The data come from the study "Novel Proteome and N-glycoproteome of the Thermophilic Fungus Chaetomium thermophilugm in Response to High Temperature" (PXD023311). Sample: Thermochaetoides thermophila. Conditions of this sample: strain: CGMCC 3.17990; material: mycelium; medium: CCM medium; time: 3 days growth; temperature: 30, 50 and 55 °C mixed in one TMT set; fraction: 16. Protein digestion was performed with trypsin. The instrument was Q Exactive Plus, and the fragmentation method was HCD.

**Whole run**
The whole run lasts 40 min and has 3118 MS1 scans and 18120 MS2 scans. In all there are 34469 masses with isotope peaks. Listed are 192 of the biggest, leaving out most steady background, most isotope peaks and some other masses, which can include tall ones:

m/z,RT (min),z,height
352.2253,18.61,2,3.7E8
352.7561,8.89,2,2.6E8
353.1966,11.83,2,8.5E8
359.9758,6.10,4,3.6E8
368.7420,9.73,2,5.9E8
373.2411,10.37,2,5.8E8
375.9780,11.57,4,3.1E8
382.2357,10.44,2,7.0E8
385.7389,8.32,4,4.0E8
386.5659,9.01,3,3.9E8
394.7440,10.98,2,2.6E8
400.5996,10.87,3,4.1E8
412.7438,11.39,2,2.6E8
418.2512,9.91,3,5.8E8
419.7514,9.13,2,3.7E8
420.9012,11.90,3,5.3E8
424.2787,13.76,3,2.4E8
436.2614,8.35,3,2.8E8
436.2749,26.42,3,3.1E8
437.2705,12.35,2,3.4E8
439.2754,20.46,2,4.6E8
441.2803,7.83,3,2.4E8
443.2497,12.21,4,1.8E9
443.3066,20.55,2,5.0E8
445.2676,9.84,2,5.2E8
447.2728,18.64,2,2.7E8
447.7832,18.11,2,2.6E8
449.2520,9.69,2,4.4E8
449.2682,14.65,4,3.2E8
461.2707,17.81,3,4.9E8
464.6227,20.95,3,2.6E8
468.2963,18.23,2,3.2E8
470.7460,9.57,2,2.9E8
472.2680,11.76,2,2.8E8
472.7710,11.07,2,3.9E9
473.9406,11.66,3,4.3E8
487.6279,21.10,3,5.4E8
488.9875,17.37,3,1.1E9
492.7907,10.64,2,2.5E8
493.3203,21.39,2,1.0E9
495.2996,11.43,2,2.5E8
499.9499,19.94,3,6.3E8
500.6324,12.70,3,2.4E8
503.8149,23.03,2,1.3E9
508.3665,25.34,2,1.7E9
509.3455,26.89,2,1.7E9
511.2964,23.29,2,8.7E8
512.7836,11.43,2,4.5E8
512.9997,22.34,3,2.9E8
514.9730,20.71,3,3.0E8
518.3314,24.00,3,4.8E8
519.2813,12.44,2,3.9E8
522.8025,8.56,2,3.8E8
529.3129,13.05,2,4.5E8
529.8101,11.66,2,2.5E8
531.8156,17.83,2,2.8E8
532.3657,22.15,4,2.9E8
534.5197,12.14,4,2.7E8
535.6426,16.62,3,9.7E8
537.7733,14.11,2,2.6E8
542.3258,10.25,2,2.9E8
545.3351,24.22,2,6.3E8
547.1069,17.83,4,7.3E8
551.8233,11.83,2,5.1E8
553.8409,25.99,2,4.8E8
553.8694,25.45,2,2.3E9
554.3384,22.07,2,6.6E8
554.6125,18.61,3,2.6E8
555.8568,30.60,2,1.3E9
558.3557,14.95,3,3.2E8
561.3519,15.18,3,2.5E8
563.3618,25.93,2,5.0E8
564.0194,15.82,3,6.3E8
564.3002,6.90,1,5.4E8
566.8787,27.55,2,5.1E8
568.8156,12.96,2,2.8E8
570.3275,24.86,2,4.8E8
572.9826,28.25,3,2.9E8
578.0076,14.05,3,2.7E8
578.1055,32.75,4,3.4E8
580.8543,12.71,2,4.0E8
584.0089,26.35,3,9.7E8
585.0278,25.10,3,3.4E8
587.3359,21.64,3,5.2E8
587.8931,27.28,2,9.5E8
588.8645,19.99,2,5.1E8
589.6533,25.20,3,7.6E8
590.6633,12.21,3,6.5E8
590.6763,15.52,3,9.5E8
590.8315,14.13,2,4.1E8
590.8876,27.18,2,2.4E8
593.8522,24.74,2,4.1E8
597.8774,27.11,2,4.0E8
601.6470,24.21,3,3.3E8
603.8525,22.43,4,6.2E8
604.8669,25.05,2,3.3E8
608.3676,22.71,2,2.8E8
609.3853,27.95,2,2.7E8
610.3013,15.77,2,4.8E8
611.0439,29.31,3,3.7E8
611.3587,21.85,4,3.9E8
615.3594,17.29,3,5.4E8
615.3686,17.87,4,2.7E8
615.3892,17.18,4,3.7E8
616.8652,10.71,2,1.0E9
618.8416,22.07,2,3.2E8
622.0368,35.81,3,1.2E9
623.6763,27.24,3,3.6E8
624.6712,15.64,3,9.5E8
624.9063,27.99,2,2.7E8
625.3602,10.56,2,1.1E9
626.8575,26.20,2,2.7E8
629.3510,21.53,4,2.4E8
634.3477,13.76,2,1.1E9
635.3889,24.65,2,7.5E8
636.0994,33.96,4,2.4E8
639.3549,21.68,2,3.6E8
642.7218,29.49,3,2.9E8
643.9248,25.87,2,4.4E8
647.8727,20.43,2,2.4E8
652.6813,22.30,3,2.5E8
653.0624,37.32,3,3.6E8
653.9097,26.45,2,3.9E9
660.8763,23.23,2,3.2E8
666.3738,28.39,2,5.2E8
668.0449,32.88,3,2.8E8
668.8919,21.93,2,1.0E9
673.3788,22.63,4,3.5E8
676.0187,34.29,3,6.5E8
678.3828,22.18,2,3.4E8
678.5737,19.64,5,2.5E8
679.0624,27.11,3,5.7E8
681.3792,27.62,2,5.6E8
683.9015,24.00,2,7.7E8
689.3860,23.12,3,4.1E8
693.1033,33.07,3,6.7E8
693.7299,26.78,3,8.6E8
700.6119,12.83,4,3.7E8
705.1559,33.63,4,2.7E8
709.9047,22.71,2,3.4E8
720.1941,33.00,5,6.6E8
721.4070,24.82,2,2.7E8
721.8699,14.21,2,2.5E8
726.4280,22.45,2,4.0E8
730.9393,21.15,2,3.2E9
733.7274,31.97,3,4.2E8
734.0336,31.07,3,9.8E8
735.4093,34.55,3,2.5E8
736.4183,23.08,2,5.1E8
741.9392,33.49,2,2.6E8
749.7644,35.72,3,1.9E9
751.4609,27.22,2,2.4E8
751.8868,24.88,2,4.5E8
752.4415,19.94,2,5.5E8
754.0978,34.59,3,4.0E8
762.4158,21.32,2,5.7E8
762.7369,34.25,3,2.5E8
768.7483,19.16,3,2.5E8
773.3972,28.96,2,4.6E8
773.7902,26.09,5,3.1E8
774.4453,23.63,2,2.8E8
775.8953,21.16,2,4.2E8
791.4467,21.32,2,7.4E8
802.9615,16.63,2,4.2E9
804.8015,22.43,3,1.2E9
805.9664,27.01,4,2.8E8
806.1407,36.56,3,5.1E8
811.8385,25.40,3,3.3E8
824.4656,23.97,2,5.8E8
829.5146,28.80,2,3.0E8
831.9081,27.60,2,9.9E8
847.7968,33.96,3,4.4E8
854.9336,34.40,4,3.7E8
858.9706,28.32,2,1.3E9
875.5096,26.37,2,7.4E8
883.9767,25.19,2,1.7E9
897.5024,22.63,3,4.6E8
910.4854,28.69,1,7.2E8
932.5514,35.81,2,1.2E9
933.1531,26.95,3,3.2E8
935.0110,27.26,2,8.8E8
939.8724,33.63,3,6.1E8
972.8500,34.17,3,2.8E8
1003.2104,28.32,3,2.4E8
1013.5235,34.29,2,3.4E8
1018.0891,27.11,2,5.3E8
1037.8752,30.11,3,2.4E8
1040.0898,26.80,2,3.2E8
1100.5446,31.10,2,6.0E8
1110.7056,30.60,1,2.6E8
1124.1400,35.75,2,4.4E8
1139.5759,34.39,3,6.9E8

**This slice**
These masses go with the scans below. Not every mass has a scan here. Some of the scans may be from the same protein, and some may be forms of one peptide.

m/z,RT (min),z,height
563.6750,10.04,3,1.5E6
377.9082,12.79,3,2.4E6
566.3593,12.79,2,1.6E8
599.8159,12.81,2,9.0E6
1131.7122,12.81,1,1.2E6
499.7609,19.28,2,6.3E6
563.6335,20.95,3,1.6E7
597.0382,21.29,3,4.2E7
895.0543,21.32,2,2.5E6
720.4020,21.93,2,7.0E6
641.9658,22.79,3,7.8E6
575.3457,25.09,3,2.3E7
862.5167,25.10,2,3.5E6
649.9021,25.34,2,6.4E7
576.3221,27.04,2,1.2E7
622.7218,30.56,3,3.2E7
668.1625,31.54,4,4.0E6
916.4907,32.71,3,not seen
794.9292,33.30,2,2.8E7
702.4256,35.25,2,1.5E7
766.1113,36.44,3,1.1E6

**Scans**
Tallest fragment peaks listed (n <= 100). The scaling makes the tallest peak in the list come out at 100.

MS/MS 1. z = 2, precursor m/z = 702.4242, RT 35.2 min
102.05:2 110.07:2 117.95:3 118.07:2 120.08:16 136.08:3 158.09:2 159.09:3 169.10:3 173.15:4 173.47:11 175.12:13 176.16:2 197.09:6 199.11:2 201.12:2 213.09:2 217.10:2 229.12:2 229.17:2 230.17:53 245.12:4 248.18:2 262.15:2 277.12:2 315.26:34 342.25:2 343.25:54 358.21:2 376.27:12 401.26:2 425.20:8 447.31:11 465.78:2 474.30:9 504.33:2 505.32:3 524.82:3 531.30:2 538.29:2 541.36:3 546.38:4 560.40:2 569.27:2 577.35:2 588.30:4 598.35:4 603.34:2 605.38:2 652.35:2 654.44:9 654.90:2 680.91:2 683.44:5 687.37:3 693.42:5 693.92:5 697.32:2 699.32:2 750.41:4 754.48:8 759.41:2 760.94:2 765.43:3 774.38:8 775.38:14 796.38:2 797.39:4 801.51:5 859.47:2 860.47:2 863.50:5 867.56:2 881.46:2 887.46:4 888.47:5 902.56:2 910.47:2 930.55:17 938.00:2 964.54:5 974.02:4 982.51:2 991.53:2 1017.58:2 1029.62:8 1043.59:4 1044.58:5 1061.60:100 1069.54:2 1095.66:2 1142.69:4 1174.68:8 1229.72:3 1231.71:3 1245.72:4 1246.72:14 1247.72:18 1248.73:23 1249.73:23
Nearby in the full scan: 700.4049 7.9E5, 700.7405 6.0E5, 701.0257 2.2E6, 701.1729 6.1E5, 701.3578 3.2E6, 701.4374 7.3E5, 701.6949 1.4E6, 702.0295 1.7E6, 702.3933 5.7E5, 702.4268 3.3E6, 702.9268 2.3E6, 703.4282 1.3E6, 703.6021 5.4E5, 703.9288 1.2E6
Candidates, best first:
- (tmt)-LPTLFEVLSR (near certain)
From: Putative bud site selection protein (CTHT_0059130, G0SD67, Chaetomium thermophilum)
Peak annotations: 102.05 immonium E, 120.08 immonium F, 158.09 y1-NH3, 175.12 y1, 199.11 internal PT, 201.12 internal LS, 229.12 internal EV, 230.17 intact tag, 245.12 y2-NH3, 262.15 y2, 277.12 internal FE, 315.26 a1, 343.25 b1, 358.21 y3-NH3, 474.30 y4, 531.30 y9²⁺, 541.36 b3, 588.30 internal PTLFE, 603.34 y5, 654.44 b4, 687.37 internal PTLFEV, 693.42 precursor-H2O²⁺, 693.92 precursor-NH3²⁺, 750.41 y6, 801.51 b5, 863.50 y7, 902.56 a6, 930.55 b6, 964.54 y8, 1029.62 b7, 1043.59 y9-H2O, 1044.58 y9-NH3, 1061.60 y9, 1142.69 b8, 1229.72 b9
Probable co-eluting peptide: (tmt)-VNTDDIFSALVETYER, charge 3, m/z 701.02; its peaks: 697.32 y5, 774.38 b5, 796.38 y6, 887.46 b6

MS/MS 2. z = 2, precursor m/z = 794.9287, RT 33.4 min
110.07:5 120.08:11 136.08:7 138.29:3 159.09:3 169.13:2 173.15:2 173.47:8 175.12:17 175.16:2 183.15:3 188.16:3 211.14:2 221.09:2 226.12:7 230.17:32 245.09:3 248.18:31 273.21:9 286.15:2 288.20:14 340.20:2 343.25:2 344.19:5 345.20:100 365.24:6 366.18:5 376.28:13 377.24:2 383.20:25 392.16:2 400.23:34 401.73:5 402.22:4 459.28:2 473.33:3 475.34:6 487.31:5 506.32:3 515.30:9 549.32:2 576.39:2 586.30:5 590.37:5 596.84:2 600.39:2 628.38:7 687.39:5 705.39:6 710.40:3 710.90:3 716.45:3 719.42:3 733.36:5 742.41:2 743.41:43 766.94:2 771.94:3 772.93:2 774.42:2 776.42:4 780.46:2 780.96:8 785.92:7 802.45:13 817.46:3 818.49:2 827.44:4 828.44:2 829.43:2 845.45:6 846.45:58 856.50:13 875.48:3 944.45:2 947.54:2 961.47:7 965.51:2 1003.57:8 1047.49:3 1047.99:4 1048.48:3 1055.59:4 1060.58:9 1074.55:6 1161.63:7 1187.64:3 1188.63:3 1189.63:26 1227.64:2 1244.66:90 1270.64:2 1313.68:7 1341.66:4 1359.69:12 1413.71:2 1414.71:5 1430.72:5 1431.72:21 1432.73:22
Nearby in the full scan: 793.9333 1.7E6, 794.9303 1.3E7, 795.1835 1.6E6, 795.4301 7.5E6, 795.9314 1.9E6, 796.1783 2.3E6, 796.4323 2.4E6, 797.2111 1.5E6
Candidates, best first:
- (tmt)-N(deam)GILDLFGEPQR (near certain)
From: Cholesterol oxidase (CTHT_0027980, G0S7F7, Chaetomium thermophilum)
Peak annotations: 120.08 immonium F, 175.12 y1, 226.12 internal PQ, 230.17 intact tag, 286.15 y2-NH3, 345.20 b1, 383.20 y3-NH3, 400.23 y3, 402.22 b2, 487.31 a3, 515.30 b3, 586.30 y5, 600.39 a4, 628.38 b4, 733.36 y6, 743.41 b5, 785.92 precursor-H2O²⁺, 828.44 y7-H2O, 846.45 y7, 856.50 b6, 944.45 y8-NH3, 961.47 y8, 1003.57 b7, 1060.58 b8, 1074.55 y9, 1161.63 a9, 1187.64 y10, 1188.63 y10 M+1, 1189.63 b9, 1227.64 y11-NH3, 1244.66 y11

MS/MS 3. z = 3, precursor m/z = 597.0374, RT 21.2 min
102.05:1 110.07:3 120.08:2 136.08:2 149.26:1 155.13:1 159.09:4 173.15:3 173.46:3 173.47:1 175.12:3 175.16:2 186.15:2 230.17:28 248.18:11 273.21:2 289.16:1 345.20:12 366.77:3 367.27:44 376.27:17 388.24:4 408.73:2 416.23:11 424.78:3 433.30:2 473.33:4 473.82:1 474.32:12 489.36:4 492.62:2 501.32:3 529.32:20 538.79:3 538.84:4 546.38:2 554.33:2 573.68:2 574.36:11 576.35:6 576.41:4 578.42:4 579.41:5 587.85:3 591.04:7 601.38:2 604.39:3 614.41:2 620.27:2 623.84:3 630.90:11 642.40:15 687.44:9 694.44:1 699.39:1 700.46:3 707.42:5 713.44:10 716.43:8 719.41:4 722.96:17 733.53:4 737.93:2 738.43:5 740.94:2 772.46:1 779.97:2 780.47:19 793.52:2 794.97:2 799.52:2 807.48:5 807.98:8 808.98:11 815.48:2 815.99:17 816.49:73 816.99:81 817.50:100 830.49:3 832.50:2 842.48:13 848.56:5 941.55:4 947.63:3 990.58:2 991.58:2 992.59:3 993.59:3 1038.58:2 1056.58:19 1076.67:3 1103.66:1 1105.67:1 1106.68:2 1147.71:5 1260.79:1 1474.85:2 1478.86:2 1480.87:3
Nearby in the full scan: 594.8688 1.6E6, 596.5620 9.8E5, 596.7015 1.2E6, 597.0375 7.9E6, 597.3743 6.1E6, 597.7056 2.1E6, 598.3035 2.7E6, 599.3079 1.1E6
Candidates, best first:
- (tmt)-DALIAEVDK(tmt)K(tmt) (near certain)
From: Large ribosomal subunit protein bL28m (CTHT_0000620, G0RYU6, Chaetomium thermophilum)
Peak annotations: 102.05 immonium E, 230.17 intact tag, 345.20 b1, 367.27 y2²⁺, 376.27 y1, 388.24 a2, 416.23 b2, 424.78 y3²⁺, 474.32 y4²⁺, 501.32 a3, 529.32 b3, 538.84 y5²⁺, 574.36 y6²⁺, 591.04 precursor-H2O³⁺, 614.41 a4, 630.90 y7²⁺, 642.40 b4, 687.44 y8²⁺, 707.42 b9²⁺, 713.44 b5, 722.96 y9²⁺, 733.53 y2, 842.48 b6, 848.56 y3, 941.55 b7, 947.63 y4, 1056.58 b8, 1076.67 y5, 1147.71 y6, 1260.79 y7

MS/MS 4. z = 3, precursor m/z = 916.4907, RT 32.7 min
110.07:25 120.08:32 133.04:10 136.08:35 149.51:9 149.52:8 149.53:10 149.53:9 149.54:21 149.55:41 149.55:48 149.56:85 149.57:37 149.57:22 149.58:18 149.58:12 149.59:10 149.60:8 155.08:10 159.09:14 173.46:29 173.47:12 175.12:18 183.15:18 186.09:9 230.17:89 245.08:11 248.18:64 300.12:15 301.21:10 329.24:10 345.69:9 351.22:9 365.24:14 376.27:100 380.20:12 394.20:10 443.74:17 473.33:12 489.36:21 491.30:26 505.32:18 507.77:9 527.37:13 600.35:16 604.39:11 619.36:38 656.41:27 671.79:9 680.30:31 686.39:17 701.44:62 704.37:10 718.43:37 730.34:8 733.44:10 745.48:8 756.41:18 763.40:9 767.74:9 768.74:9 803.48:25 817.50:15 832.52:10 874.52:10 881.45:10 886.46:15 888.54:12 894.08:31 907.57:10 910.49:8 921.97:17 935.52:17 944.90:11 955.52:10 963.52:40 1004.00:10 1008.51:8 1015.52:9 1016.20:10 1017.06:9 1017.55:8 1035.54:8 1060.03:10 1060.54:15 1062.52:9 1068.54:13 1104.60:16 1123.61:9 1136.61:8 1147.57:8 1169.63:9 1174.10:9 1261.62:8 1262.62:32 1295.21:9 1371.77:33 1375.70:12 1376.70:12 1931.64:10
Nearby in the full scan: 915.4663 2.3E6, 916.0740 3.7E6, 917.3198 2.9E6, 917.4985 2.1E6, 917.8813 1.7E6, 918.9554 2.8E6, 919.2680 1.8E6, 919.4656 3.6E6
Candidates, best first:
- (tmt)-VVVEFC(cam)PSDIPGLTEEQQLK(tmt) selected as M+1 (near certain)
From: Small ribosomal subunit protein mS35 mitochondrial conserved domain-containing protein (CTHT_0045060, G0S998, Chaetomium thermophilum)
Peak annotations: 120.08 immonium F, 133.04 immonium C(cam), 230.17 intact tag, 300.12 internal PSD, 329.24 b1, 376.27 y1, 489.36 y2, 527.37 b3, 600.35 y8-H2O²⁺, 656.41 b4, 686.39 y10²⁺, 745.48 y4, 803.48 b5, 874.52 y5, 910.49 precursor-NH3³⁺, 935.52 a6, 963.52 b6, 1104.60 y7, 1262.62 b9, 1371.77 y10, 1375.70 b10, 1376.70 b10 M+1

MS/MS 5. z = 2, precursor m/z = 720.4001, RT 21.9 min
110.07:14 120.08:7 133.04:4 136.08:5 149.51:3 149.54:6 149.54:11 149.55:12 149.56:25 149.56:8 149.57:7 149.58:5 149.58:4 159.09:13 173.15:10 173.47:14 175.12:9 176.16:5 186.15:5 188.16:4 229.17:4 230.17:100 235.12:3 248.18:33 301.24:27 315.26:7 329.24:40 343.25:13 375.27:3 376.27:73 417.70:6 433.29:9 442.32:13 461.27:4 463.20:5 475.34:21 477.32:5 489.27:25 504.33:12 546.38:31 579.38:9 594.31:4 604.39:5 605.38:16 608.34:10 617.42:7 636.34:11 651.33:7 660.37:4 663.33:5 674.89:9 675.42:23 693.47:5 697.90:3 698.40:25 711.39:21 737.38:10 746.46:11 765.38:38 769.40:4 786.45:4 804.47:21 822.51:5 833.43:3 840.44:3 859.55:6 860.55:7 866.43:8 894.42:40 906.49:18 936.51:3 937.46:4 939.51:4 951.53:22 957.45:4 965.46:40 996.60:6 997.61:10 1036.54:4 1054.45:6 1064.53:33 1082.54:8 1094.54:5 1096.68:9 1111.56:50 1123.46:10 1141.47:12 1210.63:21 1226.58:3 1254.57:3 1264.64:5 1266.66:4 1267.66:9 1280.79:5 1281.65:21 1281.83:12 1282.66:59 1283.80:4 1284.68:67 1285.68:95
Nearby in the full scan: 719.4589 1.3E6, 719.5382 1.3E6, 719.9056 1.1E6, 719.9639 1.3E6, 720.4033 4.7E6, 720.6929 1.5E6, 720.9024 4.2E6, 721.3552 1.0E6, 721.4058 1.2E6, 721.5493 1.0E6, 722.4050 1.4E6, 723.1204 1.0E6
Candidates, best first:
- (tmt)-VC(cam)FEEAVK(tmt) (near certain)
From: Acyl-CoA dehydrogenase-like protein (CTHT_0016640, G0S2B4, Chaetomium thermophilum)
Peak annotations: 120.08 immonium F, 133.04 immonium C(cam), 230.17 intact tag, 301.24 a1, 329.24 b1, 376.27 y1, 461.27 a2, 475.34 y2, 489.27 b2, 546.38 y3, 608.34 a3, 636.34 b3, 675.42 y4, 711.39 precursor-H2O²⁺, 737.38 a4, 765.38 b4, 786.45 y5-H2O, 804.47 y5, 866.43 a5, 894.42 b5, 937.46 a6, 951.53 y6, 965.46 b6, 1036.54 a7, 1064.53 b7, 1094.54 y7-NH3, 1111.56 y7
Probable co-eluting peptide: (tmt)-YGGSGNC(cam)ESIWDTQK(tmt), charge 3, m/z 720.68; its peaks: 504.33 y2, 594.31 b4, 605.38 y3, 651.33 b5, 906.49 y5, 1054.45 b8, 1141.47 b9

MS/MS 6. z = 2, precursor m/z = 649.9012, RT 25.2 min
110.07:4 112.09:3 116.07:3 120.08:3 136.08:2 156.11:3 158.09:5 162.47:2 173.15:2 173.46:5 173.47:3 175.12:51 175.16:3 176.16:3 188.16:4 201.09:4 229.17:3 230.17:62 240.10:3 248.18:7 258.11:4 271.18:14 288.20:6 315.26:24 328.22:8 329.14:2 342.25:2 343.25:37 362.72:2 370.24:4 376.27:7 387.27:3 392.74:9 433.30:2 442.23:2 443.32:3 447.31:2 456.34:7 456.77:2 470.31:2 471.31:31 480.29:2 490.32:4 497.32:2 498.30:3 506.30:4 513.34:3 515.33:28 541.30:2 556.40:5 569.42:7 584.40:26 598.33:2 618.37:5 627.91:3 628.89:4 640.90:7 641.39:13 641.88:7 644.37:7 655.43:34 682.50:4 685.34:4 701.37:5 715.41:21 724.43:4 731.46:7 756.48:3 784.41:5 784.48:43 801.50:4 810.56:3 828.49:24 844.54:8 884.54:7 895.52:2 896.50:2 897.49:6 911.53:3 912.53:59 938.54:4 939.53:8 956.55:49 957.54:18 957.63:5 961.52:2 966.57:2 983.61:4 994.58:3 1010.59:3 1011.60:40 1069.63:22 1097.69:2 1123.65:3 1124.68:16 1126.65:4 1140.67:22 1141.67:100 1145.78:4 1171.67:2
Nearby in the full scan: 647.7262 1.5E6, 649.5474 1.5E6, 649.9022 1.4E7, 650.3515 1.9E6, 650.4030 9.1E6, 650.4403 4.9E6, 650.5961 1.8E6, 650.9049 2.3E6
Candidates, best first:
- (tmt)-LQLAEQVIR (near certain)
From: Cholesterol oxidase (CTHT_0027980, G0S7F7, Chaetomium thermophilum)
Peak annotations: 112.09 immonium R-NH3, 158.09 y1-NH3, 175.12 y1, 201.09 internal AE, 230.17 intact tag, 240.10 internal EQ-H2O, 258.11 internal EQ, 271.18 y2-NH3, 288.20 y2, 315.26 a1, 329.14 internal AEQ, 343.25 b1, 370.24 y3-NH3, 387.27 y3, 442.23 internal QLAE, 443.32 a2, 471.31 b2, 497.32 y4-H2O, 498.30 y4-NH3, 515.33 y4, 556.40 a3, 584.40 b3, 640.90 precursor-H2O²⁺, 641.39 precursor-NH3²⁺, 644.37 y5, 655.43 b4, 715.41 y6, 756.48 a5, 784.48 b5, 828.49 y7, 884.54 a6, 912.53 b6, 938.54 y8-H2O, 939.53 y8-NH3, 956.55 y8, 983.61 a7, 994.58 b7-NH3, 1011.60 b7, 1124.68 b8
Probable co-eluting peptide: (tmt)-IIILQNK(tmt), charge 2, m/z 650.44; its peaks: 376.27 y1, 456.34 b2, 490.32 y2, 569.42 b3, 618.37 y3, 682.50 b4, 731.46 y4, 810.56 b5, 844.54 y5, 957.63 y6

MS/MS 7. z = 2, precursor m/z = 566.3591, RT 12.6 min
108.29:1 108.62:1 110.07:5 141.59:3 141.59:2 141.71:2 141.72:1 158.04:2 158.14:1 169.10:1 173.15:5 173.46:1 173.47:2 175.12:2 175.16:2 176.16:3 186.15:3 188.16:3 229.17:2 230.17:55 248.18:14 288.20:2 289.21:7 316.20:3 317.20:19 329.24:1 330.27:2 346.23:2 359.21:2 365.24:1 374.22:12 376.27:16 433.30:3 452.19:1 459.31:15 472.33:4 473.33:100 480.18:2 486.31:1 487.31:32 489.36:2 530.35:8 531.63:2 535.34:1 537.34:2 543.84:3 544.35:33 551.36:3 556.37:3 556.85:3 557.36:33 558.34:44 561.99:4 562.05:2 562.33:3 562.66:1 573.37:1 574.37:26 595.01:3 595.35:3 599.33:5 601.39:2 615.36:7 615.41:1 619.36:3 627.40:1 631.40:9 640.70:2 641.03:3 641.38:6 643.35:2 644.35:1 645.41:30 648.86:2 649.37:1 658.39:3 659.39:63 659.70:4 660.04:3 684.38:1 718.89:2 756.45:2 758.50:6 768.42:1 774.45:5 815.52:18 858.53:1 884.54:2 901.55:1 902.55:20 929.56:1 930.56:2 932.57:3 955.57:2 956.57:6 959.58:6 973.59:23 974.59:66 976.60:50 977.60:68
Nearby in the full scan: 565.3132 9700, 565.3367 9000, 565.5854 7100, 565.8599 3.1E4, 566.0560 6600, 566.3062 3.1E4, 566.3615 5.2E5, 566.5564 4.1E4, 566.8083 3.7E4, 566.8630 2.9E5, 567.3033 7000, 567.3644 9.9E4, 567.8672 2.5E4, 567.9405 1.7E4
Candidates, best first:
- (tmt)-SGLATPK(tmt) (near certain)
From: Squalene synthase (CTHT_0047830, G0SAU6, Chaetomium thermophilum)
Peak annotations: 230.17 intact tag, 289.21 a1, 317.20 b1, 346.23 a2, 374.22 b2, 376.27 y1, 459.31 a3, 473.33 y2, 487.31 b3, 530.35 a4, 556.37 y3-H2O, 557.36 precursor-H2O²⁺, 558.34 b4, 574.37 y3, 627.40 y4-H2O, 631.40 a5, 641.38 b5-H2O, 645.41 y4, 659.39 b5, 756.45 b6, 758.50 y5, 815.52 y6

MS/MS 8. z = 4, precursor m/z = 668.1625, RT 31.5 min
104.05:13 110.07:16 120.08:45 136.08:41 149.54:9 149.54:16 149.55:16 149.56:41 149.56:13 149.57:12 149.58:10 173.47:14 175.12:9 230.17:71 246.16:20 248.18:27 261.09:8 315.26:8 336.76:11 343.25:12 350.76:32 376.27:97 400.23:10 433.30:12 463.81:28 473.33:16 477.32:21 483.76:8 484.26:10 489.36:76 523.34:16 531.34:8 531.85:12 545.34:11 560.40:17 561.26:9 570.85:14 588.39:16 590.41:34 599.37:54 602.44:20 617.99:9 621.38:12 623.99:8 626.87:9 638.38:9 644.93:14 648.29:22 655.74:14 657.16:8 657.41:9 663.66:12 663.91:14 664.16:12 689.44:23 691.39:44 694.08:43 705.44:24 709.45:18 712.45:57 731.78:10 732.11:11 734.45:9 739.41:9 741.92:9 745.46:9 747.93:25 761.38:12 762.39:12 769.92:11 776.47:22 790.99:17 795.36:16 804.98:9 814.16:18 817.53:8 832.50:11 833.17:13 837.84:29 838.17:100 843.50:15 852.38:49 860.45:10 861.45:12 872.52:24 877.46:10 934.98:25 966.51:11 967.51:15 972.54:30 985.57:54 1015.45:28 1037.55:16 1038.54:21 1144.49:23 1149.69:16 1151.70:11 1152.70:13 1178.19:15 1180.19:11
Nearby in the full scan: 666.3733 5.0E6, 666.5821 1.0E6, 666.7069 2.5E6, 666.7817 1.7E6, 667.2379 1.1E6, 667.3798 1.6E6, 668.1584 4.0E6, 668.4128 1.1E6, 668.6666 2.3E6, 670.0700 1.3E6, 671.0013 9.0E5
Candidates, best first:
- (tmt)-IK(tmt)PEYYEIIK(tmt)DITK(tmt) (near certain)
From: Squalene synthase (CTHT_0047830, G0SAU6, Chaetomium thermophilum)
Peak annotations: 136.08 immonium Y, 230.17 intact tag, 315.26 a1, 343.25 b1, 350.76 b2²⁺, 376.27 y1, 463.81 b4²⁺, 477.32 y2, 531.85 y5²⁺, 545.34 b5²⁺, 588.39 y6²⁺, 590.41 y3, 626.87 b6²⁺, 644.93 y7²⁺, 655.74 b10³⁺, 663.66 precursor-H2O⁴⁺, 663.91 precursor-H2O⁴⁺ M+1, 664.16 precursor-H2O⁴⁺ M+2, 691.39 b7²⁺, 694.08 b11³⁺, 705.44 y4, 709.45 y8²⁺, 747.93 b8²⁺, 776.47 y13³⁺, 790.99 y9²⁺, 872.52 y10²⁺, 985.57 y12²⁺

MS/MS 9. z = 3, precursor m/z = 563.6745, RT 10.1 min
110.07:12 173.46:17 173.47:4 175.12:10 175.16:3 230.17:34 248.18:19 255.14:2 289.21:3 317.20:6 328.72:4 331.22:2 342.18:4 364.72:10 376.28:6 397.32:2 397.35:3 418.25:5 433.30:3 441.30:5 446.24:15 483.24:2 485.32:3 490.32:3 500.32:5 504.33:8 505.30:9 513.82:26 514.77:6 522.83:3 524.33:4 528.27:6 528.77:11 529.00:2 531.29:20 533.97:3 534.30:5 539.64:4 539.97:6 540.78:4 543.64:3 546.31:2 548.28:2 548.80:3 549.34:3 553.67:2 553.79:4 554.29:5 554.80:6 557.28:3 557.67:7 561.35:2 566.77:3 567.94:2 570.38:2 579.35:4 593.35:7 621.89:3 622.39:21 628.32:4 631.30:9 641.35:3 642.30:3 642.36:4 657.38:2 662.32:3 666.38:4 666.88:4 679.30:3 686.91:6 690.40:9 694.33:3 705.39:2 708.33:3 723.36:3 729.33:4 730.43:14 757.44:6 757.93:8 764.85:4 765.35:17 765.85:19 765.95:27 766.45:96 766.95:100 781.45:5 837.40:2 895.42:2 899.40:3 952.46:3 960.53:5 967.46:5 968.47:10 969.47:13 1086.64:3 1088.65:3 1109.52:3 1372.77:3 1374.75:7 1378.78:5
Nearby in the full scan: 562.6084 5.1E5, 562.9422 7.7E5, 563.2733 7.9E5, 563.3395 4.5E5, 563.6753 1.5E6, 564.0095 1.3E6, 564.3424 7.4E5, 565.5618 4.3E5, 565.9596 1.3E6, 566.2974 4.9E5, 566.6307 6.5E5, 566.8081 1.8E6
Candidates, best first:
- (tmt)-SEPVK(tmt)GEAGK(tmt) (very likely)
From: Putative FAD binding protein (CTHT_0047620, G0SAS8, Chaetomium thermophilum)
Peak annotations: 230.17 intact tag, 289.21 a1, 317.20 b1, 376.28 y1, 418.25 a2, 433.30 y2, 446.24 b2, 500.32 b5²⁺, 504.33 y3, 524.33 y6²⁺, 557.67 precursor-H2O³⁺, 593.35 b7²⁺, 622.39 y8²⁺, 642.36 b4, 657.38 b9²⁺, 686.91 y9²⁺, 690.40 y5

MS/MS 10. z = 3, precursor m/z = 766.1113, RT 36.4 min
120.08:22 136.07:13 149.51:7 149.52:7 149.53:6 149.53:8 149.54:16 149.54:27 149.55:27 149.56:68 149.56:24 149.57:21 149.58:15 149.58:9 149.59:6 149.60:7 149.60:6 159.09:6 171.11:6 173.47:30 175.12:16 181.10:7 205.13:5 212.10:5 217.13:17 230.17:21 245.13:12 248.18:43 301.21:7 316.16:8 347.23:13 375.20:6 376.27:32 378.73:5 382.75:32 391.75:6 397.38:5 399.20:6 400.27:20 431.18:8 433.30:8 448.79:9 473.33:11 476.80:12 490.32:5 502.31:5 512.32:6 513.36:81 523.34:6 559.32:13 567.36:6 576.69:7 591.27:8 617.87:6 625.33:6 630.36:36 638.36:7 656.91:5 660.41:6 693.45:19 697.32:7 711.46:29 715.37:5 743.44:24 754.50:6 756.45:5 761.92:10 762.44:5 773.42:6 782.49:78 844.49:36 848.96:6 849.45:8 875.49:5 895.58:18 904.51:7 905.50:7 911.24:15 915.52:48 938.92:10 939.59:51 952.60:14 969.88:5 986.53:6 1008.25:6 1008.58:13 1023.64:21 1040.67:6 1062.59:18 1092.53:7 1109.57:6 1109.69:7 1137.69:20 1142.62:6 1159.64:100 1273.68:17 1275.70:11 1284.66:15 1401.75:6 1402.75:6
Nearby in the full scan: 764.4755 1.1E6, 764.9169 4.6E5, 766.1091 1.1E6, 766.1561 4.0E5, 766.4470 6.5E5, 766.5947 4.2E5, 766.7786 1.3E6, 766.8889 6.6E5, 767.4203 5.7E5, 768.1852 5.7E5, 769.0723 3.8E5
Candidates, best first:
- (tmt)-AVIPTALGANPFATIAALAER (near certain)
From: Cholesterol oxidase (CTHT_0027980, G0S7F7, Chaetomium thermophilum)
Peak annotations: 120.08 immonium F, 171.11 internal LG, 175.12 y1, 212.10 internal NP, 217.13 internal PF-CO, 230.17 intact tag, 245.13 internal PF, 301.21 b1, 316.16 internal PFA, 375.20 y3, 400.27 b2, 513.36 b3, 559.32 y5, 630.36 y6, 693.45 b5-H2O, 711.46 b5, 743.44 y7, 754.50 a6, 782.49 b6, 844.49 y8, 895.58 b7, 915.52 y9, 952.60 b8, 1023.64 b9, 1062.59 y10, 1137.69 b10, 1142.62 y11-NH3, 1159.64 y11, 1273.68 y12, 1401.75 y14, 1402.75 y14 M+1

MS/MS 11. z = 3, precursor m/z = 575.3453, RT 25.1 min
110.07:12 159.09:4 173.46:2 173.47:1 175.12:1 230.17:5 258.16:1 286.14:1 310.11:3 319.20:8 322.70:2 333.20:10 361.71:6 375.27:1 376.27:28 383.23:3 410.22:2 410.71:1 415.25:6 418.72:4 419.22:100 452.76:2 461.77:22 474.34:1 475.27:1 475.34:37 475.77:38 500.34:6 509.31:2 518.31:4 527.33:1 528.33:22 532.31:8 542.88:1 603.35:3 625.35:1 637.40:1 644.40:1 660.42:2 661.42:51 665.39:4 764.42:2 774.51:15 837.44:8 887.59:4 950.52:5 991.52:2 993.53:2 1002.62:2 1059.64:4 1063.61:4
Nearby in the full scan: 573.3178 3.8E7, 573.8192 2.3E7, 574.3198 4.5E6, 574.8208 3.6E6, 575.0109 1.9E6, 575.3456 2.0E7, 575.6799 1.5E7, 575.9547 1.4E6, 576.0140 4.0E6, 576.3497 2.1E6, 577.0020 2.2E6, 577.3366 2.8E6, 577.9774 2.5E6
Candidates, best first:
- (tmt)-ANLHGDLLWVK(tmt) (near certain)
From: Cholesterol oxidase (CTHT_0027980, G0S7F7, Chaetomium thermophilum)
Peak annotations: 110.07 immonium H, 159.09 immonium W, 230.17 intact tag, 286.14 internal GDL, 310.11 internal HGD, 322.70 y3-NH3²⁺, 333.20 b4²⁺, 361.71 b5²⁺, 376.27 y1, 410.22 b6-H2O²⁺, 410.71 b6-NH3²⁺, 415.25 b2, 419.22 b6²⁺, 475.34 y2, 475.77 b7²⁺, 500.34 a3, 528.33 b3, 532.31 b8²⁺, 625.35 b9²⁺, 637.40 a4, 644.40 y3-NH3, 661.42 y3, 665.39 b4, 774.51 y4, 837.44 b6, 887.59 y5, 950.52 b7, 1002.62 y6, 1059.64 y7, 1063.61 b8

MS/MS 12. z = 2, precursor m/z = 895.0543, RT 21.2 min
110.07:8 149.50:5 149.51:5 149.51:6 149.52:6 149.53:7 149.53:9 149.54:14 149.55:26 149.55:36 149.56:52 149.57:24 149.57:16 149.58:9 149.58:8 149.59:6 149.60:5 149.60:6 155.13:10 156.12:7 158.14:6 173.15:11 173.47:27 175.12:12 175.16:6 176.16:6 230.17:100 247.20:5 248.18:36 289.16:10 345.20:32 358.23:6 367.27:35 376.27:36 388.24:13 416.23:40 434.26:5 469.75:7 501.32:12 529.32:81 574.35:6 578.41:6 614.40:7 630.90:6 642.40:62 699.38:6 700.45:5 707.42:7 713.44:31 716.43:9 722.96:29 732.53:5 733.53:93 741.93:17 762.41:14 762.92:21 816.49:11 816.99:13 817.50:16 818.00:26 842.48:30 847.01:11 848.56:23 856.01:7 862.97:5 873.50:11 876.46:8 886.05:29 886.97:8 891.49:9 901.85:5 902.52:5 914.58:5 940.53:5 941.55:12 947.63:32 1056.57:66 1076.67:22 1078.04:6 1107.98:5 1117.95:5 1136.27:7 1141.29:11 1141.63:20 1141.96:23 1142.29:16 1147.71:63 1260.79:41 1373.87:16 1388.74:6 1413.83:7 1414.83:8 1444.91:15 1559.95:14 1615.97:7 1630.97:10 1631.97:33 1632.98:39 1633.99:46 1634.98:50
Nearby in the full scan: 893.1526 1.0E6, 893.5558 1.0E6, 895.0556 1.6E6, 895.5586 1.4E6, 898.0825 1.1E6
Same neutral mass as scan 3, at another charge and at about the same time. Recurring here: scan 3's y3, y4, y5, y6, y6²⁺, y7, y7²⁺ and y9²⁺.
Candidates, best first:
- (tmt)-DALIAEVDK(tmt)K(tmt) (near certain)
From: Large ribosomal subunit protein bL28m (CTHT_0000620, G0RYU6, Chaetomium thermophilum)
Peak annotations: 230.17 intact tag, 345.20 b1, 376.27 y1, 388.24 a2, 416.23 b2, 501.32 a3, 529.32 b3, 574.35 y6²⁺, 614.40 a4, 630.90 y7²⁺, 642.40 b4, 707.42 b9²⁺, 713.44 b5, 722.96 y9²⁺, 733.53 y2, 842.48 b6, 848.56 y3, 886.05 precursor-H2O²⁺, 941.55 b7, 947.63 y4, 1056.57 b8, 1076.67 y5, 1147.71 y6, 1260.79 y7, 1373.87 y8, 1413.83 b9, 1414.83 b9 M+1, 1444.91 y9

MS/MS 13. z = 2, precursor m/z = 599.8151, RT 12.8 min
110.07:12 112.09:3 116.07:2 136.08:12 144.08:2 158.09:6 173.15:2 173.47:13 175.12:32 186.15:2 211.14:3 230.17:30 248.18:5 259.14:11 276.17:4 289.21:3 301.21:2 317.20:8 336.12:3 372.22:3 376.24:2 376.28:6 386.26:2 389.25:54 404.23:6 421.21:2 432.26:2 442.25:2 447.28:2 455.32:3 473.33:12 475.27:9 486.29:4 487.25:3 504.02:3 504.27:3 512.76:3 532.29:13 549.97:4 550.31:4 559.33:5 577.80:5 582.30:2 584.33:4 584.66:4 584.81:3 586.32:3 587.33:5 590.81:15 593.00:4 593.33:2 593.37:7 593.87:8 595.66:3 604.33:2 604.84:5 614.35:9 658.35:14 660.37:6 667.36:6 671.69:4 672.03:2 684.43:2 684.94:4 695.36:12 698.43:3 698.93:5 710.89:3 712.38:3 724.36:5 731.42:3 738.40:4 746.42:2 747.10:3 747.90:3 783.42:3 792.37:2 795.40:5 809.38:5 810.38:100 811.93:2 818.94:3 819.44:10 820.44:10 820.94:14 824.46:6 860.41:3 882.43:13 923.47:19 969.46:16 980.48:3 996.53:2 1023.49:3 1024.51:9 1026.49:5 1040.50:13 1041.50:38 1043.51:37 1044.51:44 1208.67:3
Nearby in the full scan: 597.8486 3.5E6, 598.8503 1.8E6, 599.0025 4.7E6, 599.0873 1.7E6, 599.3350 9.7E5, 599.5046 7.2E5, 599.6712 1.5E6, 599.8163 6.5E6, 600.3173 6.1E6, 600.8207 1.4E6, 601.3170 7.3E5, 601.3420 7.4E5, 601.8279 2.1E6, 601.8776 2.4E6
Candidates, best first:
- (tmt)-SSAGYDLTR (near certain)
From: D-lactate dehydrogenase (cytochrome) (CTHT_0073400, G0SHU4, Chaetomium thermophilum)
Peak annotations: 112.09 immonium R-NH3, 136.08 immonium Y, 158.09 y1-NH3, 175.12 y1, 230.17 intact tag, 259.14 y2-NH3, 276.17 y2, 289.21 a1, 317.20 b1, 336.12 internal GYD, 372.22 y3-NH3, 376.24 a2, 389.25 y3, 404.23 b2, 447.28 a3, 475.27 b3, 487.25 y4-NH3, 504.27 y4, 532.29 b4, 590.81 precursor-H2O²⁺, 667.36 a5, 695.36 b5, 724.36 y6, 792.37 b6-H2O, 795.40 y7, 810.38 b6, 882.43 y8, 923.47 b7, 1024.51 b8

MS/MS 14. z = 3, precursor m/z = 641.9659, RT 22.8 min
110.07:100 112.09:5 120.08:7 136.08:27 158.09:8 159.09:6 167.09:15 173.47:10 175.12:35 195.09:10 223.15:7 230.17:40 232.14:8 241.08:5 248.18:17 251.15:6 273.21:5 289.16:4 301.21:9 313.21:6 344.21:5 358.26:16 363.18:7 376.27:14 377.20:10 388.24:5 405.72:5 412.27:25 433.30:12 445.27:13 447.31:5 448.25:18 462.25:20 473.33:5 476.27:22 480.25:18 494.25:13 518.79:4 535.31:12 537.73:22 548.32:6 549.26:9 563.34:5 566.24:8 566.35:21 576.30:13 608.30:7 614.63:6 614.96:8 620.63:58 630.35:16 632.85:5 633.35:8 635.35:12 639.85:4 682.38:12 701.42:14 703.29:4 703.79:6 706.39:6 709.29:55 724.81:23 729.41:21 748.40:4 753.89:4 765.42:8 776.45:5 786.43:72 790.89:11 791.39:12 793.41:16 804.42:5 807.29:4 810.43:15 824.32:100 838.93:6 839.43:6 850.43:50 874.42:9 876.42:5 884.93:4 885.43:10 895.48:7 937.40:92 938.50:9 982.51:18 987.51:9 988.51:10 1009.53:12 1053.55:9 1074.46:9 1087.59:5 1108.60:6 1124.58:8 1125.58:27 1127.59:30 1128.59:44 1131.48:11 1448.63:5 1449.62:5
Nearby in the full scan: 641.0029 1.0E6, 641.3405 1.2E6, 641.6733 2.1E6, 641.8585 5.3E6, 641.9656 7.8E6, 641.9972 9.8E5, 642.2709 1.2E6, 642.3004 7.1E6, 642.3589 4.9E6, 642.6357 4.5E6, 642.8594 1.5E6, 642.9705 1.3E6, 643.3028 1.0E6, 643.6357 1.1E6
Candidates, best first:
- (tmt)-M(ox)VPGYGHLDC(cam)WMGR (near certain)
From: Cholesterol oxidase (CTHT_0027980, G0S7F7, Chaetomium thermophilum)
Peak annotations: 110.07 immonium H, 112.09 immonium R-NH3, 136.08 immonium Y, 158.09 y1-NH3, 159.09 immonium W, 167.09 internal GH-CO, 175.12 y1, 195.09 internal GH, 223.15 internal HL-CO, 230.17 intact tag, 232.14 y2, 251.15 internal HL, 363.18 y3, 377.20 b1, 412.27 b2-CH4SO, 476.27 b2, 494.25 b7²⁺, 537.73 y8²⁺, 549.26 y4, 566.24 y9²⁺, 566.35 b4-CH4SO, 608.30 b9²⁺, 620.63 precursor-CH4SO³⁺, 630.35 b4, 709.29 y5, 724.81 y12²⁺, 729.41 b5-CH4SO, 765.42 a5, 786.43 b6-CH4SO, 793.41 b5, 807.29 y6-NH3, 824.32 y6, 850.43 b6, 937.40 y7, 1074.46 y8, 1131.48 y9, 1448.63 y12, 1449.62 y12 M+1

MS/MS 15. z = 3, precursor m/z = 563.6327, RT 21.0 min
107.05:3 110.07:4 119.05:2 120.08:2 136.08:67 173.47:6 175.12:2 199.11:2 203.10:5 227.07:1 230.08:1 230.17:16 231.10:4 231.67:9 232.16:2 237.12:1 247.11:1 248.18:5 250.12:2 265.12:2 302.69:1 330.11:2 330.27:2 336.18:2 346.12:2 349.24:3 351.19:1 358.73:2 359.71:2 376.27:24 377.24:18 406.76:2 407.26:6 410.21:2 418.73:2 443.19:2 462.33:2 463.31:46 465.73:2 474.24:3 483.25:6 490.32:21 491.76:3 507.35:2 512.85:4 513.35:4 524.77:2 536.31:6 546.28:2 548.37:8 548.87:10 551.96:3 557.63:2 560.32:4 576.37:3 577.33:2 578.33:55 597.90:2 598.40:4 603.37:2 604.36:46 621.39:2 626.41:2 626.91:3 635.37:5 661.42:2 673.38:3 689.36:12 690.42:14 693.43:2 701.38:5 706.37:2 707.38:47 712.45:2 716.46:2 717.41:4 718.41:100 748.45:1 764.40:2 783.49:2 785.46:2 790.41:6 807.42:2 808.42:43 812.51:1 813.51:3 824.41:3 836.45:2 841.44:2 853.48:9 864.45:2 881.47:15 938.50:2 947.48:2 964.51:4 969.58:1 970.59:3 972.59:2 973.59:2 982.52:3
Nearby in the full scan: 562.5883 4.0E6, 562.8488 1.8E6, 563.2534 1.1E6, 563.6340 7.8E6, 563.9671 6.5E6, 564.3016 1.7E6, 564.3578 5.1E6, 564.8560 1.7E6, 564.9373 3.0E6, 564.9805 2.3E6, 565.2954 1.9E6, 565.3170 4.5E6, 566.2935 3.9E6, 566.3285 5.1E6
Candidates, best first:
- (tmt)-FINNYTEDSK(tmt) (near certain)
From: Cholesterol oxidase (CTHT_0027980, G0S7F7, Chaetomium thermophilum)
Peak annotations: 120.08 immonium F, 136.08 immonium Y, 203.10 internal TE-CO, 230.17 intact tag, 231.10 internal TE, 232.16 y2²⁺, 237.12 internal YT-CO, 247.11 internal YT-H2O, 265.12 internal YT, 346.12 internal TED, 349.24 a1, 376.27 y1, 377.24 b1, 462.33 a2, 463.31 y2, 490.32 b2, 557.63 precursor-H2O³⁺, 560.32 y3-H2O, 576.37 a3, 578.33 y3, 604.36 b3, 689.36 y4-H2O, 690.42 a4, 701.38 b4-NH3, 707.38 y4, 718.41 b4, 790.41 y5-H2O, 808.42 y5, 853.48 a5, 864.45 b5-NH3, 881.47 b5, 964.51 b6-H2O, 982.52 b6

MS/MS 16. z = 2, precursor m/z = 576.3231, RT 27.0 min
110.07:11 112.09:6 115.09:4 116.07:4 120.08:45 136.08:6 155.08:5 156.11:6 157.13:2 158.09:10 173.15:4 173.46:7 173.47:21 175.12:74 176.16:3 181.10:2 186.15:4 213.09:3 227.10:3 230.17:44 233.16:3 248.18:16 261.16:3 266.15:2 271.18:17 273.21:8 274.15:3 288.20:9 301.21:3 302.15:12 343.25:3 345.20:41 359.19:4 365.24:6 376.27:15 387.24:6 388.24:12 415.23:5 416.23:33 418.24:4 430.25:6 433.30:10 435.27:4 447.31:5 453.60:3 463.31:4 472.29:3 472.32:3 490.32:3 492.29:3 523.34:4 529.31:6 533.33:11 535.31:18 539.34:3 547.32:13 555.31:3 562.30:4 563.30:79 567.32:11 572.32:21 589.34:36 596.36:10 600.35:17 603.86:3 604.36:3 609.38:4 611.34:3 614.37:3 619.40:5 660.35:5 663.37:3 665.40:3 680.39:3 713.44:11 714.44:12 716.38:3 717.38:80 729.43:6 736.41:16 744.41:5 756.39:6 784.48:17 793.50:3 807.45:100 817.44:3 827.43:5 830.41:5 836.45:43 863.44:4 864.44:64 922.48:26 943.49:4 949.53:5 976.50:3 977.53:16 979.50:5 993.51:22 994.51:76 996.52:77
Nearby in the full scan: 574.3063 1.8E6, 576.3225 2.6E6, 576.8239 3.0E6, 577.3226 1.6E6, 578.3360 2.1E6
Candidates, best first:
- (tmt)-DAFPGFLR (near certain)
From: Putative bud site selection protein (CTHT_0059130, G0SD67, Chaetomium thermophilum)
Peak annotations: 112.09 immonium R-NH3, 120.08 immonium F, 155.08 internal PG, 158.09 y1-NH3, 175.12 y1, 230.17 intact tag, 233.16 internal FL-CO, 261.16 internal FL, 271.18 y2-NH3, 288.20 y2, 302.15 internal FPG, 345.20 b1, 388.24 a2, 415.23 internal PGFL, 416.23 b2, 418.24 y3-NH3, 435.27 y3, 492.29 y4, 535.31 a3, 563.30 b3, 567.32 precursor-H2O²⁺, 572.32 y5-NH3, 589.34 y5, 660.35 b4, 717.38 b5, 736.41 y6, 807.45 y7, 836.45 a6, 864.44 b6, 949.53 a7, 977.53 b7

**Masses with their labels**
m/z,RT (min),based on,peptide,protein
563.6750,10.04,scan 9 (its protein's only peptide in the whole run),(tmt)-SEPVK(tmt)GEAGK(tmt),Putative FAD binding protein (G0SAS8) (rests on one peptide)
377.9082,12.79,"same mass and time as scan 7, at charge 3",(tmt)-SGLATPK(tmt),Squalene synthase (G0SAU6)
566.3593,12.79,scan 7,(tmt)-SGLATPK(tmt),Squalene synthase (G0SAU6)
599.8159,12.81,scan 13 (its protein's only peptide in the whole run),(tmt)-SSAGYDLTR,D-lactate dehydrogenase (cytochrome) (G0SHU4) (rests on one peptide)
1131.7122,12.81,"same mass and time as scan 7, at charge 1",(tmt)-SGLATPK(tmt),Squalene synthase (G0SAU6)
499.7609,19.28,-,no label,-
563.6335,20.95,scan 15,(tmt)-FINNYTEDSK(tmt),Cholesterol oxidase (G0S7F7)
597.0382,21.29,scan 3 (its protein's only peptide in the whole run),(tmt)-DALIAEVDK(tmt)K(tmt),Large ribosomal subunit protein bL28m (G0RYU6) (rests on one peptide)
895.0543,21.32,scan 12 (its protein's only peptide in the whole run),(tmt)-DALIAEVDK(tmt)K(tmt),Large ribosomal subunit protein bL28m (G0RYU6) (rests on one peptide)
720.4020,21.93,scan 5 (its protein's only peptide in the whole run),(tmt)-VC(cam)FEEAVK(tmt),Acyl-CoA dehydrogenase-like protein (G0S2B4) (rests on one peptide)
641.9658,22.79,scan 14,(tmt)-M(ox)VPGYGHLDC(cam)WMGR,Cholesterol oxidase (G0S7F7)
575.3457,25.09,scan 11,(tmt)-ANLHGDLLWVK(tmt),Cholesterol oxidase (G0S7F7)
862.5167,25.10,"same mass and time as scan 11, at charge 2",(tmt)-ANLHGDLLWVK(tmt),Cholesterol oxidase (G0S7F7)
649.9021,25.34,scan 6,(tmt)-LQLAEQVIR,Cholesterol oxidase (G0S7F7)
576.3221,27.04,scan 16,(tmt)-DAFPGFLR,Putative bud site selection protein (G0SD67)
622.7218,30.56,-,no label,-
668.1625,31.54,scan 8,(tmt)-IK(tmt)PEYYEIIK(tmt)DITK(tmt),Squalene synthase (G0SAU6)
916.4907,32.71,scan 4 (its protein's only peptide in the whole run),(tmt)-VVVEFC(cam)PSDIPGLTEEQQLK(tmt) selected as M+1,Small ribosomal subunit protein mS35 mitochondrial conserved domain-containing protein (G0S998) (rests on one peptide)
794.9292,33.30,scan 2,(tmt)-N(deam)GILDLFGEPQR,Cholesterol oxidase (G0S7F7)
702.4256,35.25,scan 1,(tmt)-LPTLFEVLSR,Putative bud site selection protein (G0SD67)
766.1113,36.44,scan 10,(tmt)-AVIPTALGANPFATIAALAER,Cholesterol oxidase (G0S7F7)

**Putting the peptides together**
- Scans 1 and 16: 2 peptides of Putative bud site selection protein (CTHT_0059130, G0SD67, Chaetomium thermophilum). These scans cover residues 27-36 and 240-247 of its 370 residues.
- Scans 2, 6, 10, 11, 14 and 15: 6 peptides of Cholesterol oxidase (CTHT_0027980, G0S7F7, Chaetomium thermophilum). These scans cover residues 385-395, 654-674, 692-703, 726-734, 974-983 and 1308-1321 of its 1364 residues.
- Scans 7 and 8: 2 peptides of Squalene synthase (CTHT_0047830, G0SAU6, Chaetomium thermophilum). These scans cover residues 139-152 and 200-206 of its 431 residues.